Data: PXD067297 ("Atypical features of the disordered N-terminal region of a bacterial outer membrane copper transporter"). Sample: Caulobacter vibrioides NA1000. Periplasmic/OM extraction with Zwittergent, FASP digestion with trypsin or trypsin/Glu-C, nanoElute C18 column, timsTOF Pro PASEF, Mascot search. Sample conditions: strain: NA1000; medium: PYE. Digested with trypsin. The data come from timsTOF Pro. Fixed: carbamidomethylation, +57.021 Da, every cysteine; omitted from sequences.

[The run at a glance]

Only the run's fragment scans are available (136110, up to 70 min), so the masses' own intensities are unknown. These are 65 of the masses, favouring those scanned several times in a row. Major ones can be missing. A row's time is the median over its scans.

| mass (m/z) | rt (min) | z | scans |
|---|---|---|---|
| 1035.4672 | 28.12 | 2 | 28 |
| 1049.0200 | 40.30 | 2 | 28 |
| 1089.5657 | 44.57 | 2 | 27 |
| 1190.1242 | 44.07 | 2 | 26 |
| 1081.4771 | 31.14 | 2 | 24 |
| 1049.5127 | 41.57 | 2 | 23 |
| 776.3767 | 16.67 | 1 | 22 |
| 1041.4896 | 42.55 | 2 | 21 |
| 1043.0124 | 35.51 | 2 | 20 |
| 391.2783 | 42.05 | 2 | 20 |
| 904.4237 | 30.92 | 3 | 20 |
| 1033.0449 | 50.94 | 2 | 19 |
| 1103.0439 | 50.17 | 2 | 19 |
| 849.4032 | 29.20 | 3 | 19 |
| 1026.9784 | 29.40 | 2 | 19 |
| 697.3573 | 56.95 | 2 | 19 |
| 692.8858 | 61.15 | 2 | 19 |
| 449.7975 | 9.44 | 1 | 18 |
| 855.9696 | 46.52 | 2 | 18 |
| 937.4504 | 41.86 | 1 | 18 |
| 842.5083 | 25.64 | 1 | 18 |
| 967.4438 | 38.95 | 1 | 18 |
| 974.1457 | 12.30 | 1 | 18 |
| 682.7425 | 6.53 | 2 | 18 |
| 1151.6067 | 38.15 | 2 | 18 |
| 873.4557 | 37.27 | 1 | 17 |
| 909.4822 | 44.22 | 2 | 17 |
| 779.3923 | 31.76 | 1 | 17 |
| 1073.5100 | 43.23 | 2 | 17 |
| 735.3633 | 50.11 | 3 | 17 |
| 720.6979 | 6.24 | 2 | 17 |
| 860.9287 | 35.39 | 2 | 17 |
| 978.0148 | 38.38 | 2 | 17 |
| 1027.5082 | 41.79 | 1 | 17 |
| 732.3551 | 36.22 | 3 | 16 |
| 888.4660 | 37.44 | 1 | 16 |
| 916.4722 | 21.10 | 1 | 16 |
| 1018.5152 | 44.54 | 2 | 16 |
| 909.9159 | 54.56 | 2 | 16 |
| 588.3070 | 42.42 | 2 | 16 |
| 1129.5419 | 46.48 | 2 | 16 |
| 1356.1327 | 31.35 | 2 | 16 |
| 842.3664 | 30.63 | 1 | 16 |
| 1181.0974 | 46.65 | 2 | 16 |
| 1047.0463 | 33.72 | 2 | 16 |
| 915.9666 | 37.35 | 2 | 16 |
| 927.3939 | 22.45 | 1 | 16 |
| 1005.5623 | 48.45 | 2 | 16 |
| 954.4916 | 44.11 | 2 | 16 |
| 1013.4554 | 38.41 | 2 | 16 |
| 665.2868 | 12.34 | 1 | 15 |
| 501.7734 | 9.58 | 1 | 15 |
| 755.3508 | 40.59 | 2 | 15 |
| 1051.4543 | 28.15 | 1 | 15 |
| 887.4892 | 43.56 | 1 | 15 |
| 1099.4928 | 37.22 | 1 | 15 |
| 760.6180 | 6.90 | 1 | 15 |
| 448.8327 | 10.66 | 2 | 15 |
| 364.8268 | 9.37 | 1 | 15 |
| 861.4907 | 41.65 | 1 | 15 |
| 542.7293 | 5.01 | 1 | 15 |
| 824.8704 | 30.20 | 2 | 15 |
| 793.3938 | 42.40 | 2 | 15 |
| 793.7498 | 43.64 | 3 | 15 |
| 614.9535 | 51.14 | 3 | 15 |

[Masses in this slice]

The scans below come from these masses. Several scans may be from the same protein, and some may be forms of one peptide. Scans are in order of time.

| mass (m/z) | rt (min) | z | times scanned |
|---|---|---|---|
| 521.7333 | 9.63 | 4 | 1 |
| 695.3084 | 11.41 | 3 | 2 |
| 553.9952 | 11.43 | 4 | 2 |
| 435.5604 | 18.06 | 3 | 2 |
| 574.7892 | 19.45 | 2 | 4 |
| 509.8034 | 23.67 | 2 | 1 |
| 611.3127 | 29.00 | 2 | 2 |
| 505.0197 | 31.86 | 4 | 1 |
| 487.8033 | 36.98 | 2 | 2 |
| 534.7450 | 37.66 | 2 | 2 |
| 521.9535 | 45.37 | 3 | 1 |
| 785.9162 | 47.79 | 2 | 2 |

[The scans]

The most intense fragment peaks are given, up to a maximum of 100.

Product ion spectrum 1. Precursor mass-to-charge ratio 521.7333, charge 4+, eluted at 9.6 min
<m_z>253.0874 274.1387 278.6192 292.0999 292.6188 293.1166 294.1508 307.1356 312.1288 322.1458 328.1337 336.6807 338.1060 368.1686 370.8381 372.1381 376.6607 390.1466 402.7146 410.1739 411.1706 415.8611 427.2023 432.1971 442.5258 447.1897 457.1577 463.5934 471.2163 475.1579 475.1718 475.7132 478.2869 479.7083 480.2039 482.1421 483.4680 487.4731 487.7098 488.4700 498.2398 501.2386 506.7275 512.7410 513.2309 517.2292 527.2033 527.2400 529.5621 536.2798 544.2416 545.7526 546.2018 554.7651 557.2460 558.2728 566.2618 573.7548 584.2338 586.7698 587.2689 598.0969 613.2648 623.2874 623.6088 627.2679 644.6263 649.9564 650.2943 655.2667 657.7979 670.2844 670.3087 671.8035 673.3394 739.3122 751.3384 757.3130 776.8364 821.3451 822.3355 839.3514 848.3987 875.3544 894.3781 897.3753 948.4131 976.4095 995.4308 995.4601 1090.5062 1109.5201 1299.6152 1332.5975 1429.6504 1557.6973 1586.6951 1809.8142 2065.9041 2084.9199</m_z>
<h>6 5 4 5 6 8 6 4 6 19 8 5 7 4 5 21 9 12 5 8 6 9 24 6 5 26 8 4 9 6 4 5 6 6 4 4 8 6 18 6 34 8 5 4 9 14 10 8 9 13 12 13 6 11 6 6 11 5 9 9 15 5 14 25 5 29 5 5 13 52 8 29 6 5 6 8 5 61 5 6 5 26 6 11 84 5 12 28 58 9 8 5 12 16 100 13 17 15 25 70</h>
Candidate: HHDHGAPSHITHSGDAHDR - firm, 99%
Protein: Host cell attachment protein (CCNA_02604, A0A0H3CAZ2)
Interpreted peaks: 427.2023: y3 +HDR, 498.2398: y4 +A, 613.2648: y5 +D, 307.1356: y5^2+, 670.2844: y6 +G, 757.3130: y7 +S, 894.3781: y8 +H, 995.4308: y9 +T, 554.7651: y10^2+ +I, 623.2874: y11^2+ +H, 415.8611: y11^3+, 1332.5975: y12 +S, 1429.6504: y13 +P, 1557.6973: y15 +GA, 1809.8142: y17 +DH, 390.1466: b3 +HHD, 527.2033: b4 +H, 584.2338: b5 +G, 292.6188: b5^2+, 655.2667: b6 +A, 328.1337: b6^2+, 376.6607: b7^2+ +P, 839.3514: b8 +S, 976.4095: b9 +H, 1586.6951: b15, 529.5621: b15^3+, 410.1739: y3-NH3, 739.3122: y7-H2O, 1090.5062: y10-H2O, 545.7526: y10-H2O^2+, 657.7979: y12-H2O^2+, 372.1381: b3-H2O, 821.3451: b8-H2O, 411.1706: b8-H2O^2+, 479.7083: b9-H2O^2+, 586.7698: b11-H2O^2+, 627.2679: a6, 948.4131: a9, 517.2292: p-H2O^4+, 536.2798: int PSHIT, 673.3394: int PSHITH

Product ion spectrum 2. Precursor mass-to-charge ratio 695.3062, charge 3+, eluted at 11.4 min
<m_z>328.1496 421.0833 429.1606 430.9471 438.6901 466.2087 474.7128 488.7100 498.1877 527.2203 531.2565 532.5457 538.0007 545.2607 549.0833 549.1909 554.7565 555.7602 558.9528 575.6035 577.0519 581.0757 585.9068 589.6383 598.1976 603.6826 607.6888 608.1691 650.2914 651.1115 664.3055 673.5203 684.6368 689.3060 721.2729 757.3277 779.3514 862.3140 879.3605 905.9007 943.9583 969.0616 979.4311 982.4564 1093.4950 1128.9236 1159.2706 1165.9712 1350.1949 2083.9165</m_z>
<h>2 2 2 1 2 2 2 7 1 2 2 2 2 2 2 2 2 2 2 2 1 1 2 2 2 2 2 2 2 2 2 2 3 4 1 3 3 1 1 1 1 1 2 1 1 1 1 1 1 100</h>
Candidate: HHDHGAPSHITHSGDAHDR - tentative, 45%
Protein: Host cell attachment protein (CCNA_02604, A0A0H3CAZ2), if the peptide is right
Interpreted peaks: 757.3277: y7, 554.7565: y10^2+ +ITH, 779.3514: y15^2+, 527.2203: b4, 488.7100: b9^2+, 545.2607: b10^2+ +I, 664.3055: b12^2+ +TH, 438.6901: y8-H2O^2+, 689.3060: p-H2O^3+, 2083.9165: p

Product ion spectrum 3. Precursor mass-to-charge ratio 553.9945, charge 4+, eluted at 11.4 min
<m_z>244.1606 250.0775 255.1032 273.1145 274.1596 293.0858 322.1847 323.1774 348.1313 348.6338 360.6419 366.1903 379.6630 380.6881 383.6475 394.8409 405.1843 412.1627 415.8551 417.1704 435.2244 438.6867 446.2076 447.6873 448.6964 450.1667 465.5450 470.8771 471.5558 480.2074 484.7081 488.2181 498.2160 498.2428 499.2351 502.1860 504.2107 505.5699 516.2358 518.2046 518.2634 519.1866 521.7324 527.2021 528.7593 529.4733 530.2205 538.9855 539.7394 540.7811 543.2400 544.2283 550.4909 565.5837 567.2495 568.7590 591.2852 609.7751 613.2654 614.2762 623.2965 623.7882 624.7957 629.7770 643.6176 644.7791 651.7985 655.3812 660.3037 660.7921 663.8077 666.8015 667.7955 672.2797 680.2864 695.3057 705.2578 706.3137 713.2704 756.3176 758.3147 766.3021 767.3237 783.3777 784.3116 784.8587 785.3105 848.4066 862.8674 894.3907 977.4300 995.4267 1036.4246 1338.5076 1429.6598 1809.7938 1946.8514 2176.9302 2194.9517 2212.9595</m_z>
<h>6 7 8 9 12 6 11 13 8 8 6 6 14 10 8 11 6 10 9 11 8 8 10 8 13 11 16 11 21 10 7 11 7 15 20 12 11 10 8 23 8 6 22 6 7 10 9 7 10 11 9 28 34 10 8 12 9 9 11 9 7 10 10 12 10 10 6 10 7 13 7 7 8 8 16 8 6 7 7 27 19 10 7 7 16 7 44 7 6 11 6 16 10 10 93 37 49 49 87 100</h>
Relative to scan 1, this peptide measures about 129.04 Da heavier. The peaks in common include that scan's y4, y5, y8, y9, y11^2+, y11^3+, y13 and y17. Moved by the same mass: scan 1's b3 to 519.1866 (b4 here), b5 to 713.2704 (b6 here), b6 to 784.3116 (b7 here).
Candidate: EHHDHGAPSHITHSGDAHDR - firm, 99%
Protein: Host cell attachment protein (CCNA_02604, A0A0H3CAZ2)
Interpreted peaks: 498.2428: y4, 613.2654: y5 +D, 894.3907: y8 +HSG, 447.6873: y8^2+, 995.4267: y9 +T, 498.2160: y9^2+, 623.2965: y11^2+ +HI, 415.8551: y11^3+, 666.8015: y12^2+ +S, 1429.6598: y13 +P, 1809.7938: y17, 1946.8514: y18 +H, 695.3057: y19^3+ +H, 521.7324: y19^4+, 519.1866: b4, 713.2704: b6 +HG, 784.3116: b7 +A, 484.7081: b9^2+ +PS, 609.7751: b11^2+ +HI, 660.3037: b12^2+ +T, 680.2864: b19^3+, 273.1145: y2-NH3, 438.6867: y8-H2O^2+, 977.4300: y9-H2O, 614.2762: y11-H2O^2+, 706.3137: y13-H2O^2+, 348.1313: b6-H2O^2+, 766.3021: b7-H2O, 383.6475: b7-H2O^2+, 544.2283: b10-H2O^2+, 756.3176: a7, 2212.9595: p

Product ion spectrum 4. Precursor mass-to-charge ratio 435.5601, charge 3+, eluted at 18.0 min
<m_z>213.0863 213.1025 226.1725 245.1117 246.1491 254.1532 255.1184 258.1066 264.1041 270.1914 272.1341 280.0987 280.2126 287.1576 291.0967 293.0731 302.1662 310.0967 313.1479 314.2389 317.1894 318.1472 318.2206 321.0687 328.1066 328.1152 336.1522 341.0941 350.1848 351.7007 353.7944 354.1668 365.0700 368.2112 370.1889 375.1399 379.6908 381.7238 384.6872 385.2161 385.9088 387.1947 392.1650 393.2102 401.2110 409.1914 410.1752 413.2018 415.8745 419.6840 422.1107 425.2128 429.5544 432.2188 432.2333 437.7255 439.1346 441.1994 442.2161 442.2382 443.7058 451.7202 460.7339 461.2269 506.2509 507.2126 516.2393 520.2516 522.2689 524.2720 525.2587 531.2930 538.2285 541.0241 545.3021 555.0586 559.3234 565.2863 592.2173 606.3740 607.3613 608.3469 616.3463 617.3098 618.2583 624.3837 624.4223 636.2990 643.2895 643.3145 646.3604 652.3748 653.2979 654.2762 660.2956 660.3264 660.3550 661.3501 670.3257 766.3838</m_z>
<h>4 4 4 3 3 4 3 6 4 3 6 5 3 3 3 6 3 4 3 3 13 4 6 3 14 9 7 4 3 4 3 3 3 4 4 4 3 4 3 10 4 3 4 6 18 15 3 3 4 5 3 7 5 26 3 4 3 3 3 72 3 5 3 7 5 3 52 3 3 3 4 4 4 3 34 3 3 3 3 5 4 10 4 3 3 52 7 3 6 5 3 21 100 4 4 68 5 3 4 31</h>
Candidate: RIDGPLHDRPE - firm, 99%
Protein: Host cell attachment protein (CCNA_02604, A0A0H3CAZ2)
Interpreted peaks: 245.1117: y2 +PE, 401.2110: y3 +R, 516.2393: y4 +D, 653.2979: y5 +H, 766.3838: y6 +L, 432.2188: y7^2+ +P, 460.7339: y8^2+ +G, 270.1914: b2 +RI, 385.2161: b3 +D, 442.2382: b4 +G, 652.3748: b6 +PL, 318.1472: y5-H2O^2+, 451.7202: y8-H2O^2+, 425.2128: b4-NH3, 522.2689: b5-NH3, 624.3837: a6, 429.5544: p-H2O^3+, 272.1341: int DR, 409.1914: int HDR

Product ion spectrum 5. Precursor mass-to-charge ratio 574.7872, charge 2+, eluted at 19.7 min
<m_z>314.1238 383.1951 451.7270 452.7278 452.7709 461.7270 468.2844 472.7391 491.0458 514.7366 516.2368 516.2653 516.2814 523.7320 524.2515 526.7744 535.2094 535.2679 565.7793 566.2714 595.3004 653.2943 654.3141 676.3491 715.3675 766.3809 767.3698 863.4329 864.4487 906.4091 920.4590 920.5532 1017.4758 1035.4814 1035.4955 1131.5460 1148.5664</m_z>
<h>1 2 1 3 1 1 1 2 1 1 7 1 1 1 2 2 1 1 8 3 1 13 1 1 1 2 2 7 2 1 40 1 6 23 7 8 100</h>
Compared with scan 4, this peptide measures about 156.10 Da lighter. The peaks in common include scan 4's y4, y5 and y6.
Candidate: IDGPLHDRPE - firm, 99%
Protein: Host cell attachment protein (CCNA_02604, A0A0H3CAZ2)
Interpreted peaks: 516.2368: y4, 653.2943: y5 +H, 766.3809: y6 +L, 863.4329: y7 +P, 920.4590: y8 +G, 1035.4814: y9 +D, 383.1951: b4, 452.7278: b8^2+, 451.7270: y8-H2O^2+, 1017.4758: y9-H2O, 565.7793: p-H2O^2+, 566.2714: p-NH3^2+, 1148.5664: p

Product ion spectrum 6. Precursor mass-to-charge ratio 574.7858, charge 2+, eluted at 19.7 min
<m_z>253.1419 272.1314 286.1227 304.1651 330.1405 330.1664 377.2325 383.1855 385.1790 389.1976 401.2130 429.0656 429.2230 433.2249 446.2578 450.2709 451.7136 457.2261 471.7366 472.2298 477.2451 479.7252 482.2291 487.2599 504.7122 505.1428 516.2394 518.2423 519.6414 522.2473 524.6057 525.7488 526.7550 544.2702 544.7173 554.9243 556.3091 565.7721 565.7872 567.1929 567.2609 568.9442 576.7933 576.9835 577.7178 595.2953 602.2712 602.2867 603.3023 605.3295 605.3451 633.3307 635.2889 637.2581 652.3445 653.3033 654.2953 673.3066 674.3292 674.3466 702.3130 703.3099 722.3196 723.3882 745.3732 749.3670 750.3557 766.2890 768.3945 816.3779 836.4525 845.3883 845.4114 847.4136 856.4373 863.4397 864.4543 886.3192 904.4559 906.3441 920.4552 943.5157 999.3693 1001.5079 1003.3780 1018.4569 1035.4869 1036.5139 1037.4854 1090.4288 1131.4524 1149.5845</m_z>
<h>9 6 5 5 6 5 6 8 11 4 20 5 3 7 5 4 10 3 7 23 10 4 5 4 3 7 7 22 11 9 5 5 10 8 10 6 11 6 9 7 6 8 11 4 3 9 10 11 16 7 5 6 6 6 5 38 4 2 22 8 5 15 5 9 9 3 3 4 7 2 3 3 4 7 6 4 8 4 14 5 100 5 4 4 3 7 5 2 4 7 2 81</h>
The same precursor as scan 5 and at about the same time. Recurring here: that scan's b4, y4, y5, y7, y8 and y9.
Candidate: IDGPLHDRPE - firm, 99%
Protein: Host cell attachment protein (CCNA_02604, A0A0H3CAZ2)
Interpreted peaks: 401.2130: y3 +RPE, 516.2394: y4 +D, 653.3033: y5 +H, 863.4397: y7 +PL, 920.4552: y8 +G, 1035.4869: y9 +D, 518.2423: y9^2+, 383.1855: b4, 633.3307: b6 +LH, 904.4559: b8 +DR, 1001.5079: b9 +P, 635.2889: y5-H2O, 749.3670: y6-NH3, 845.4114: y7-H2O, 1018.4569: y9-NH3, 565.7872: p-H2O^2+

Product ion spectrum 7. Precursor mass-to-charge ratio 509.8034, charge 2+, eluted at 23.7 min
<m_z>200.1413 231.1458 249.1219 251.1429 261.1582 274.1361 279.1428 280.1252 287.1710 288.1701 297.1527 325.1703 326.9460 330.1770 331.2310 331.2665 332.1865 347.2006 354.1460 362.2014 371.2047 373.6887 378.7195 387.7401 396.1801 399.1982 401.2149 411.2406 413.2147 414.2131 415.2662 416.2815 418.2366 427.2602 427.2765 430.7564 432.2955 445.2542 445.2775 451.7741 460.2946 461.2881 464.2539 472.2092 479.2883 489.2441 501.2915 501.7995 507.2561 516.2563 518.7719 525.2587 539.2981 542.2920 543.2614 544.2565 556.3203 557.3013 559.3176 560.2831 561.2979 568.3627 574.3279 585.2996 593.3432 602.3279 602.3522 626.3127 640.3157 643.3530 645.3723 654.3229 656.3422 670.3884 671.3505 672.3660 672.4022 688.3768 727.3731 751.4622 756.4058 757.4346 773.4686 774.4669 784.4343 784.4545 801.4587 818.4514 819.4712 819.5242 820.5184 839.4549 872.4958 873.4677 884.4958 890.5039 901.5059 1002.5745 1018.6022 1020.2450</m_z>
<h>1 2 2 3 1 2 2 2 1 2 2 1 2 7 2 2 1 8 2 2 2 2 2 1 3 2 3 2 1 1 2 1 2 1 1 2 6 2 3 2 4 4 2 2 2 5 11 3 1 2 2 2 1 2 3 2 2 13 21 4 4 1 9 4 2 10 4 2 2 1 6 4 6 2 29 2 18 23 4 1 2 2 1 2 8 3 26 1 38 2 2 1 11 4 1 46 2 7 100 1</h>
Candidate: KAFLNNIAK - firm, 99%
Protein: Host cell attachment protein (CCNA_02604, A0A0H3CAZ2)
Interpreted peaks: 331.2310: y3 +IAK, 445.2775: y4 +N, 559.3176: y5 +N, 672.4022: y6 +L, 819.4712: y7 +F, 890.5039: y8 +A, 200.1413: b2 +KA, 460.2946: b4 +FL, 574.3279: b5 +N, 688.3768: b6 +N, 801.4587: b7 +I, 872.4958: b8 +A, 542.2920: y5-NH3, 873.4677: y8-NH3, 330.1770: b3-NH3, 556.3203: b5-H2O, 557.3013: b5-NH3, 671.3505: b6-NH3, 784.4343: b7-NH3, 432.2955: a4, 773.4686: a7, 501.2915: p-NH3^2+, 1018.6022: p, 261.1582: int FL, 413.2147: int NNIA, 489.2441: int FLNN

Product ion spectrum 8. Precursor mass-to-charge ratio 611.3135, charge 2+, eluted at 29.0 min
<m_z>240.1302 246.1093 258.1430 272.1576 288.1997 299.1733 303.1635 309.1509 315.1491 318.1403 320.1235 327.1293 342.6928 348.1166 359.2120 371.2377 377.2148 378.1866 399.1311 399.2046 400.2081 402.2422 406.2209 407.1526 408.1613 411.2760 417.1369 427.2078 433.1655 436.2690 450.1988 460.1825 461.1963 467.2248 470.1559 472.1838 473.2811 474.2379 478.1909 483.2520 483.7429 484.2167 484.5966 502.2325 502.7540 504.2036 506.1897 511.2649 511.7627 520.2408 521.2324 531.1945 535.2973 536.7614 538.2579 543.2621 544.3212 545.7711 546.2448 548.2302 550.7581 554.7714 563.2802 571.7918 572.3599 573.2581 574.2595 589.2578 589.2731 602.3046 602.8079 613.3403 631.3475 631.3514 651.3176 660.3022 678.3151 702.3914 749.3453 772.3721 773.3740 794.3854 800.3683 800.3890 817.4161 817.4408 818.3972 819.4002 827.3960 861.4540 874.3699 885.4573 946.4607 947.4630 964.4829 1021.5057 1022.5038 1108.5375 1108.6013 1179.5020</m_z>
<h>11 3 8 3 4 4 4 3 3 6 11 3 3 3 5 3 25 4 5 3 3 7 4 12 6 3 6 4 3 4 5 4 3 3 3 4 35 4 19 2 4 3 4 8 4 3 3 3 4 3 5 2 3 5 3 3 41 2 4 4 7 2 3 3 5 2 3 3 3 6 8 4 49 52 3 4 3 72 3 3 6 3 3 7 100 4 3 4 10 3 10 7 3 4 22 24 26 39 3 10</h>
Candidate: LSGFDASAANLR - fair, 65%; else LSGFDASAANIR - speculative, 35%
Protein: DUF2939 domain-containing protein (CCNA_00039, A0A0H3C4C3)
Interpreted peaks (best match): 288.1997: y2 +LR, 402.2422: y3 +N, 473.2811: y4 +A, 544.3212: y5 +A, 631.3514: y6 +S, 702.3914: y7 +A, 817.4161: y8 +D, 964.4829: y9 +F, 1021.5057: y10 +G, 511.2649: y10^2+, 1108.5375: y11 +S, 554.7714: y11^2+, 258.1430: b3 +LSG, 520.2408: b5 +FD, 678.3151: b7 +AS, 749.3453: b8 +A, 613.3403: y6-H2O, 342.6928: y7-H2O^2+, 800.3890: y8-NH3, 400.2081: y8-H2O^2+, 946.4607: y9-H2O, 947.4630: y9-NH3, 474.2379: y9-NH3^2+, 545.7711: y11-H2O^2+, 240.1302: b3-H2O, 502.2325: b5-H2O, 573.2581: b6-H2O, 660.3022: b7-H2O, 602.3046: p-H2O^2+, 602.8079: p-NH3^2+, 299.1733: int ANL, 320.1235: int GFD, 407.1526: int SGFD, 511.7627: y10^2+ isotope, 1022.5038: y10 isotope

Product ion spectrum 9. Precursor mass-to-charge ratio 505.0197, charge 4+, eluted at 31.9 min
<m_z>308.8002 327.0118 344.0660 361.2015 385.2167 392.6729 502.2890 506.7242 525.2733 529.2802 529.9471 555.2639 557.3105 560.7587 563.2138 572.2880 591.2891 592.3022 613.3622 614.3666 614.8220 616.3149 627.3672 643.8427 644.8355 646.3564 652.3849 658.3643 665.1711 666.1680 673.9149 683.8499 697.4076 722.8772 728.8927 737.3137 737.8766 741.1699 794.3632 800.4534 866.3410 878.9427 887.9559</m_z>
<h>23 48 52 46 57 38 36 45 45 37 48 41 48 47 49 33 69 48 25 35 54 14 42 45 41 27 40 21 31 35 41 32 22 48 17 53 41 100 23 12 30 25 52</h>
Candidate: RIDGPLHDRPEWLADVK - firm, 98%
Protein: Host cell attachment protein (CCNA_02604, A0A0H3CAZ2)
Interpreted peaks: 361.2015: y3 +DVK, 557.3105: y9^2+, 614.8220: y10^2+ +D, 385.2167: b3 +RID, 652.3849: b6 +GPL, 643.8427: b11^2+, 529.2802: b13^3+ +WL, 591.2891: b15^3+ +AD

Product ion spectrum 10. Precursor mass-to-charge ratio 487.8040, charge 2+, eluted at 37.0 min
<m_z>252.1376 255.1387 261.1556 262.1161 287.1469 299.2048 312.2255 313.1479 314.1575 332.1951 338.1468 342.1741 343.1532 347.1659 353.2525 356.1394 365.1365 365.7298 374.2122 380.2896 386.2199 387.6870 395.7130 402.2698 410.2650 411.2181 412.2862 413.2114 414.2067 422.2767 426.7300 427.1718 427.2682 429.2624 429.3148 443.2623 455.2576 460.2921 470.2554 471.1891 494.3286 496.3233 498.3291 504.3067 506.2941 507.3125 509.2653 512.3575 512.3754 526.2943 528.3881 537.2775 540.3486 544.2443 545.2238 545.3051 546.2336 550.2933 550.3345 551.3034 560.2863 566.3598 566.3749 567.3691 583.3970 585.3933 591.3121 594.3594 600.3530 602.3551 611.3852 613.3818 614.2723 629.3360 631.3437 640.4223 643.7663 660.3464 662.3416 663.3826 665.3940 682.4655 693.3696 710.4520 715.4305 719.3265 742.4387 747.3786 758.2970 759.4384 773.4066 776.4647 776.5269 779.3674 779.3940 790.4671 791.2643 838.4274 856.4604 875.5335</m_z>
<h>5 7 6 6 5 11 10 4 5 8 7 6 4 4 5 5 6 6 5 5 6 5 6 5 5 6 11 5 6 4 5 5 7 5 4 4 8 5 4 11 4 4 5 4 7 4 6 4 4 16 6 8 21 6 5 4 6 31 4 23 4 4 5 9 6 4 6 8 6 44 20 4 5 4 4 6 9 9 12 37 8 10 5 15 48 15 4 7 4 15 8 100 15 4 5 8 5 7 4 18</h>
Candidate: VVLLDFLR - good, 95%
Protein: FMN-binding negative transcriptional regulator (CA606_02110, A0A290MUE4)
Interpreted peaks: 550.2933: y4, 663.3826: y5 +L, 332.1951: y5^2+, 776.4647: y6 +L, 875.5335: y7 +V, 312.2255: b3 +VVL, 759.4384: y6-NH3, 429.2624: y7-H2O^2+

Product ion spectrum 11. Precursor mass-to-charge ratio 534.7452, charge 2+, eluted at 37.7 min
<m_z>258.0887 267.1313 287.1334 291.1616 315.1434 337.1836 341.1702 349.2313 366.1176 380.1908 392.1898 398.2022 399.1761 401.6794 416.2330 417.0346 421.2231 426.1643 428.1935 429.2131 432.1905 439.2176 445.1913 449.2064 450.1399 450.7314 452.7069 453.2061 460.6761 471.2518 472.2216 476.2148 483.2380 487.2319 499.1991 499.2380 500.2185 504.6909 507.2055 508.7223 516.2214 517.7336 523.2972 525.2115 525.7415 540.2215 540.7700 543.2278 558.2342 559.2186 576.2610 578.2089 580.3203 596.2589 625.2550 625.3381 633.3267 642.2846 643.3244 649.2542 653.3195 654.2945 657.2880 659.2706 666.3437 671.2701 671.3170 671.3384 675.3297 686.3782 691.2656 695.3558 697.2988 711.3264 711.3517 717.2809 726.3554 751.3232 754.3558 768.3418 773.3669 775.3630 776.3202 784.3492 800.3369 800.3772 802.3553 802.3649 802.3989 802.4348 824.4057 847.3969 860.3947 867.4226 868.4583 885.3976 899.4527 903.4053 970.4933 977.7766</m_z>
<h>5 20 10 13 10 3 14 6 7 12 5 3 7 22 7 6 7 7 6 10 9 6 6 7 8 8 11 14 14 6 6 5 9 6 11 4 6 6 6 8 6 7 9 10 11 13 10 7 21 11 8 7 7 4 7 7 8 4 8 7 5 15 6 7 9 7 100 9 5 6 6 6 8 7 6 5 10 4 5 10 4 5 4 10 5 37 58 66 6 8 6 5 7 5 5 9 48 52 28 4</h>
Candidate: KDGPCLMTF - firm, 98%
Protein: DUF2939 domain-containing protein (CCNA_00039, A0A0H3C4C3)
Interpreted peaks: 267.1313: y2 +TF, 768.3418: y6, 398.2022: b4, 558.2342: b5 +C, 671.3170: b6 +L, 802.3553: b7 +M, 401.6794: b7^2+, 903.4053: b8 +T, 380.1908: b4-H2O, 540.2215: b5-H2O, 654.2945: b6-NH3, 784.3492: b7-H2O, 885.3976: b8-H2O, 643.3244: a6, 525.7415: p-H2O^2+, 428.1935: int GPCL

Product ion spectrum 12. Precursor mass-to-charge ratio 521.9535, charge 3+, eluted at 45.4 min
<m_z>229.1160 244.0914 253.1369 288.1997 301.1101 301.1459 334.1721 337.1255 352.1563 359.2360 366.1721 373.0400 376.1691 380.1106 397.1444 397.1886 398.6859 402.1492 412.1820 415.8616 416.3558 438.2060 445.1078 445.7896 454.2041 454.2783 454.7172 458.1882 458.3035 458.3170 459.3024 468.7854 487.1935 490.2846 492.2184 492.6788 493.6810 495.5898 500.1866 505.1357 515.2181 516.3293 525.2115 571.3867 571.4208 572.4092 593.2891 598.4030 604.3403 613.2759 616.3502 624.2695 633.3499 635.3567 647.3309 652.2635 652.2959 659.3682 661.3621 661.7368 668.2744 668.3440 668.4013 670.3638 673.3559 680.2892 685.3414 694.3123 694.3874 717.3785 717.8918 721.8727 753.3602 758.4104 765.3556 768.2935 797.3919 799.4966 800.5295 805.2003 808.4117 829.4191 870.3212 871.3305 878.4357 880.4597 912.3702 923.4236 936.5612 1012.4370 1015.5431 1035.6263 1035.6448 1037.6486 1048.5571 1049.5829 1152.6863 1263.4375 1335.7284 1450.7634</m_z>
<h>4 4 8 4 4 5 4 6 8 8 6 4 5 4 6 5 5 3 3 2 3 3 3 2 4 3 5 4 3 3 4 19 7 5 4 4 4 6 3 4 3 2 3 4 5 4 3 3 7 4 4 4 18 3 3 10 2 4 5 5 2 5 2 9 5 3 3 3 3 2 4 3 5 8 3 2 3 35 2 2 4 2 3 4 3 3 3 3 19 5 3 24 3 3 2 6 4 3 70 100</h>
Candidate: LDAGGDVHDLLVAIR - firm, 99%
Protein: DUF2939 domain-containing protein (CCNA_00039, A0A0H3C4C3)
Interpreted peaks: 288.1997: y2 +IR, 359.2360: y3 +A, 458.3035: y4 +V, 571.3867: y5 +L, 799.4966: y7 +DL, 936.5612: y8 +H, 468.7854: y8^2+, 1035.6263: y9 +V, 604.3403: y11^2+ +GD, 1335.7284: y13 +AG, 1450.7634: y14 +D, 229.1160: b2 +LD, 765.3556: b8, 659.3682: y13-H2O^2+, 717.3785: y14-NH3^2+, 244.0914: int DAG, 301.1101: int DAGG, 352.1563: int DVH, 366.1721: int HDL

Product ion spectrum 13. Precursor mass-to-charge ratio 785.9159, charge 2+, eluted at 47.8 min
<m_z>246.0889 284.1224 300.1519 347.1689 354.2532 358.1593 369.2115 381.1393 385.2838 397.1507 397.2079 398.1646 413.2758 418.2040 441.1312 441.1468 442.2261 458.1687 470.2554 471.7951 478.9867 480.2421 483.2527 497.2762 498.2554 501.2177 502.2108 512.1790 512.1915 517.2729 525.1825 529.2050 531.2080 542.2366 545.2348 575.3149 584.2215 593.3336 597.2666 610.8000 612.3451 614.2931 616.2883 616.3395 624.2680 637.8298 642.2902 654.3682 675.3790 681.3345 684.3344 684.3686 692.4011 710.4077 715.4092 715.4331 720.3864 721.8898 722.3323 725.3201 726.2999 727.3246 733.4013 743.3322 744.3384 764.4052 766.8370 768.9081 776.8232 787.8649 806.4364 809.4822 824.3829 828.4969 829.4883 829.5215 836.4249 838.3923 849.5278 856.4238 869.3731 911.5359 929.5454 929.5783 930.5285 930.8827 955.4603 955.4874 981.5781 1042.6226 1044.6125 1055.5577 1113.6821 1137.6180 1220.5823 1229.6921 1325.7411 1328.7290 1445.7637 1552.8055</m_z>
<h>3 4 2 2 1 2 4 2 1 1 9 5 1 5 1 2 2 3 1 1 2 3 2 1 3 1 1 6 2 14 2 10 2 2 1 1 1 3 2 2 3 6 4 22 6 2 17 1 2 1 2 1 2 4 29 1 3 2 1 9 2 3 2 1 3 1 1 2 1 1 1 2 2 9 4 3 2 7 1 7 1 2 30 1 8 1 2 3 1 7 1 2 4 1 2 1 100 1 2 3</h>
Candidate: MNPDAITLVVVADGR - firm, 99%
Protein: Host cell attachment protein (CCNA_02604, A0A0H3CAZ2)
Interpreted peaks: 347.1689: y3 +DGR, 418.2040: y4 +A, 517.2729: y5 +V, 616.3395: y6 +V, 715.4092: y7 +V, 828.4969: y8 +L, 929.5454: y9 +T, 1042.6226: y10 +I, 1325.7411: y13 +PDA, 720.3864: y14^2+ +N, 246.0889: b2 +MN, 458.1687: b4 +PD, 529.2050: b5 +A, 642.2902: b6 +I, 743.3322: b7 +T, 856.4238: b8 +L, 955.4874: b9 +V, 911.5359: y9-H2O, 654.3682: y13-H2O^2+, 441.1468: b4-NH3, 512.1790: b5-NH3, 725.3201: b7-H2O, 726.2999: b7-NH3, 614.2931: a6, 284.1224: int PDA, 397.2079: int PDAI, 398.1646: int NPDA, 413.2758: int TLVV, 498.2554: int PDAIT

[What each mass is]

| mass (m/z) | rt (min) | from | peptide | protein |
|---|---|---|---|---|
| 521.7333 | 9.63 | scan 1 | HHDHGAPSHITHSGDAHDR | Host cell attachment protein (A0A0H3CAZ2) |
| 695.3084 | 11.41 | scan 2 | HHDHGAPSHITHSGDAHDR (only a guess) | Host cell attachment protein (A0A0H3CAZ2), if the peptide is right |
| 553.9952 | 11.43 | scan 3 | EHHDHGAPSHITHSGDAHDR | Host cell attachment protein (A0A0H3CAZ2) |
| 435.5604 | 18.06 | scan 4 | RIDGPLHDRPE | Host cell attachment protein (A0A0H3CAZ2) |
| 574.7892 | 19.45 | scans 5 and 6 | IDGPLHDRPE | Host cell attachment protein (A0A0H3CAZ2) |
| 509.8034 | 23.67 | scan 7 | KAFLNNIAK | Host cell attachment protein (A0A0H3CAZ2) |
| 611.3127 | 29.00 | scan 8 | LSGFDASAANLR (I or L uncertain) | DUF2939 domain-containing protein (A0A0H3C4C3) |
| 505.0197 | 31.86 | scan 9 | RIDGPLHDRPEWLADVK | Host cell attachment protein (A0A0H3CAZ2) |
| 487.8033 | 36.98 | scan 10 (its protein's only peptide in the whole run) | VVLLDFLR | FMN-binding negative transcriptional regulator (A0A290MUE4) (rests on one peptide) |
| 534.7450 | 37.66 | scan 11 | KDGPCLMTF | DUF2939 domain-containing protein (A0A0H3C4C3) |
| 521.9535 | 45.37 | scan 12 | LDAGGDVHDLLVAIR | DUF2939 domain-containing protein (A0A0H3C4C3) |
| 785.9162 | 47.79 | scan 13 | MNPDAITLVVVADGR | Host cell attachment protein (A0A0H3CAZ2) |

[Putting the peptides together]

- Scans 1, 3, 4, 5, 6, 7, 9 and 13: 7 peptides of Host cell attachment protein (CCNA_02604, A0A0H3CAZ2). These scans cover residues 1-15, 24-60 and 63-71 of its 138 residues. Scan 2 may belong here too.
- Scans 8, 11 and 12: 3 peptides of DUF2939 domain-containing protein (CCNA_00039, A0A0H3C4C3). These scans cover residues 27-41, 142-150 and 159-170 of its 172 residues.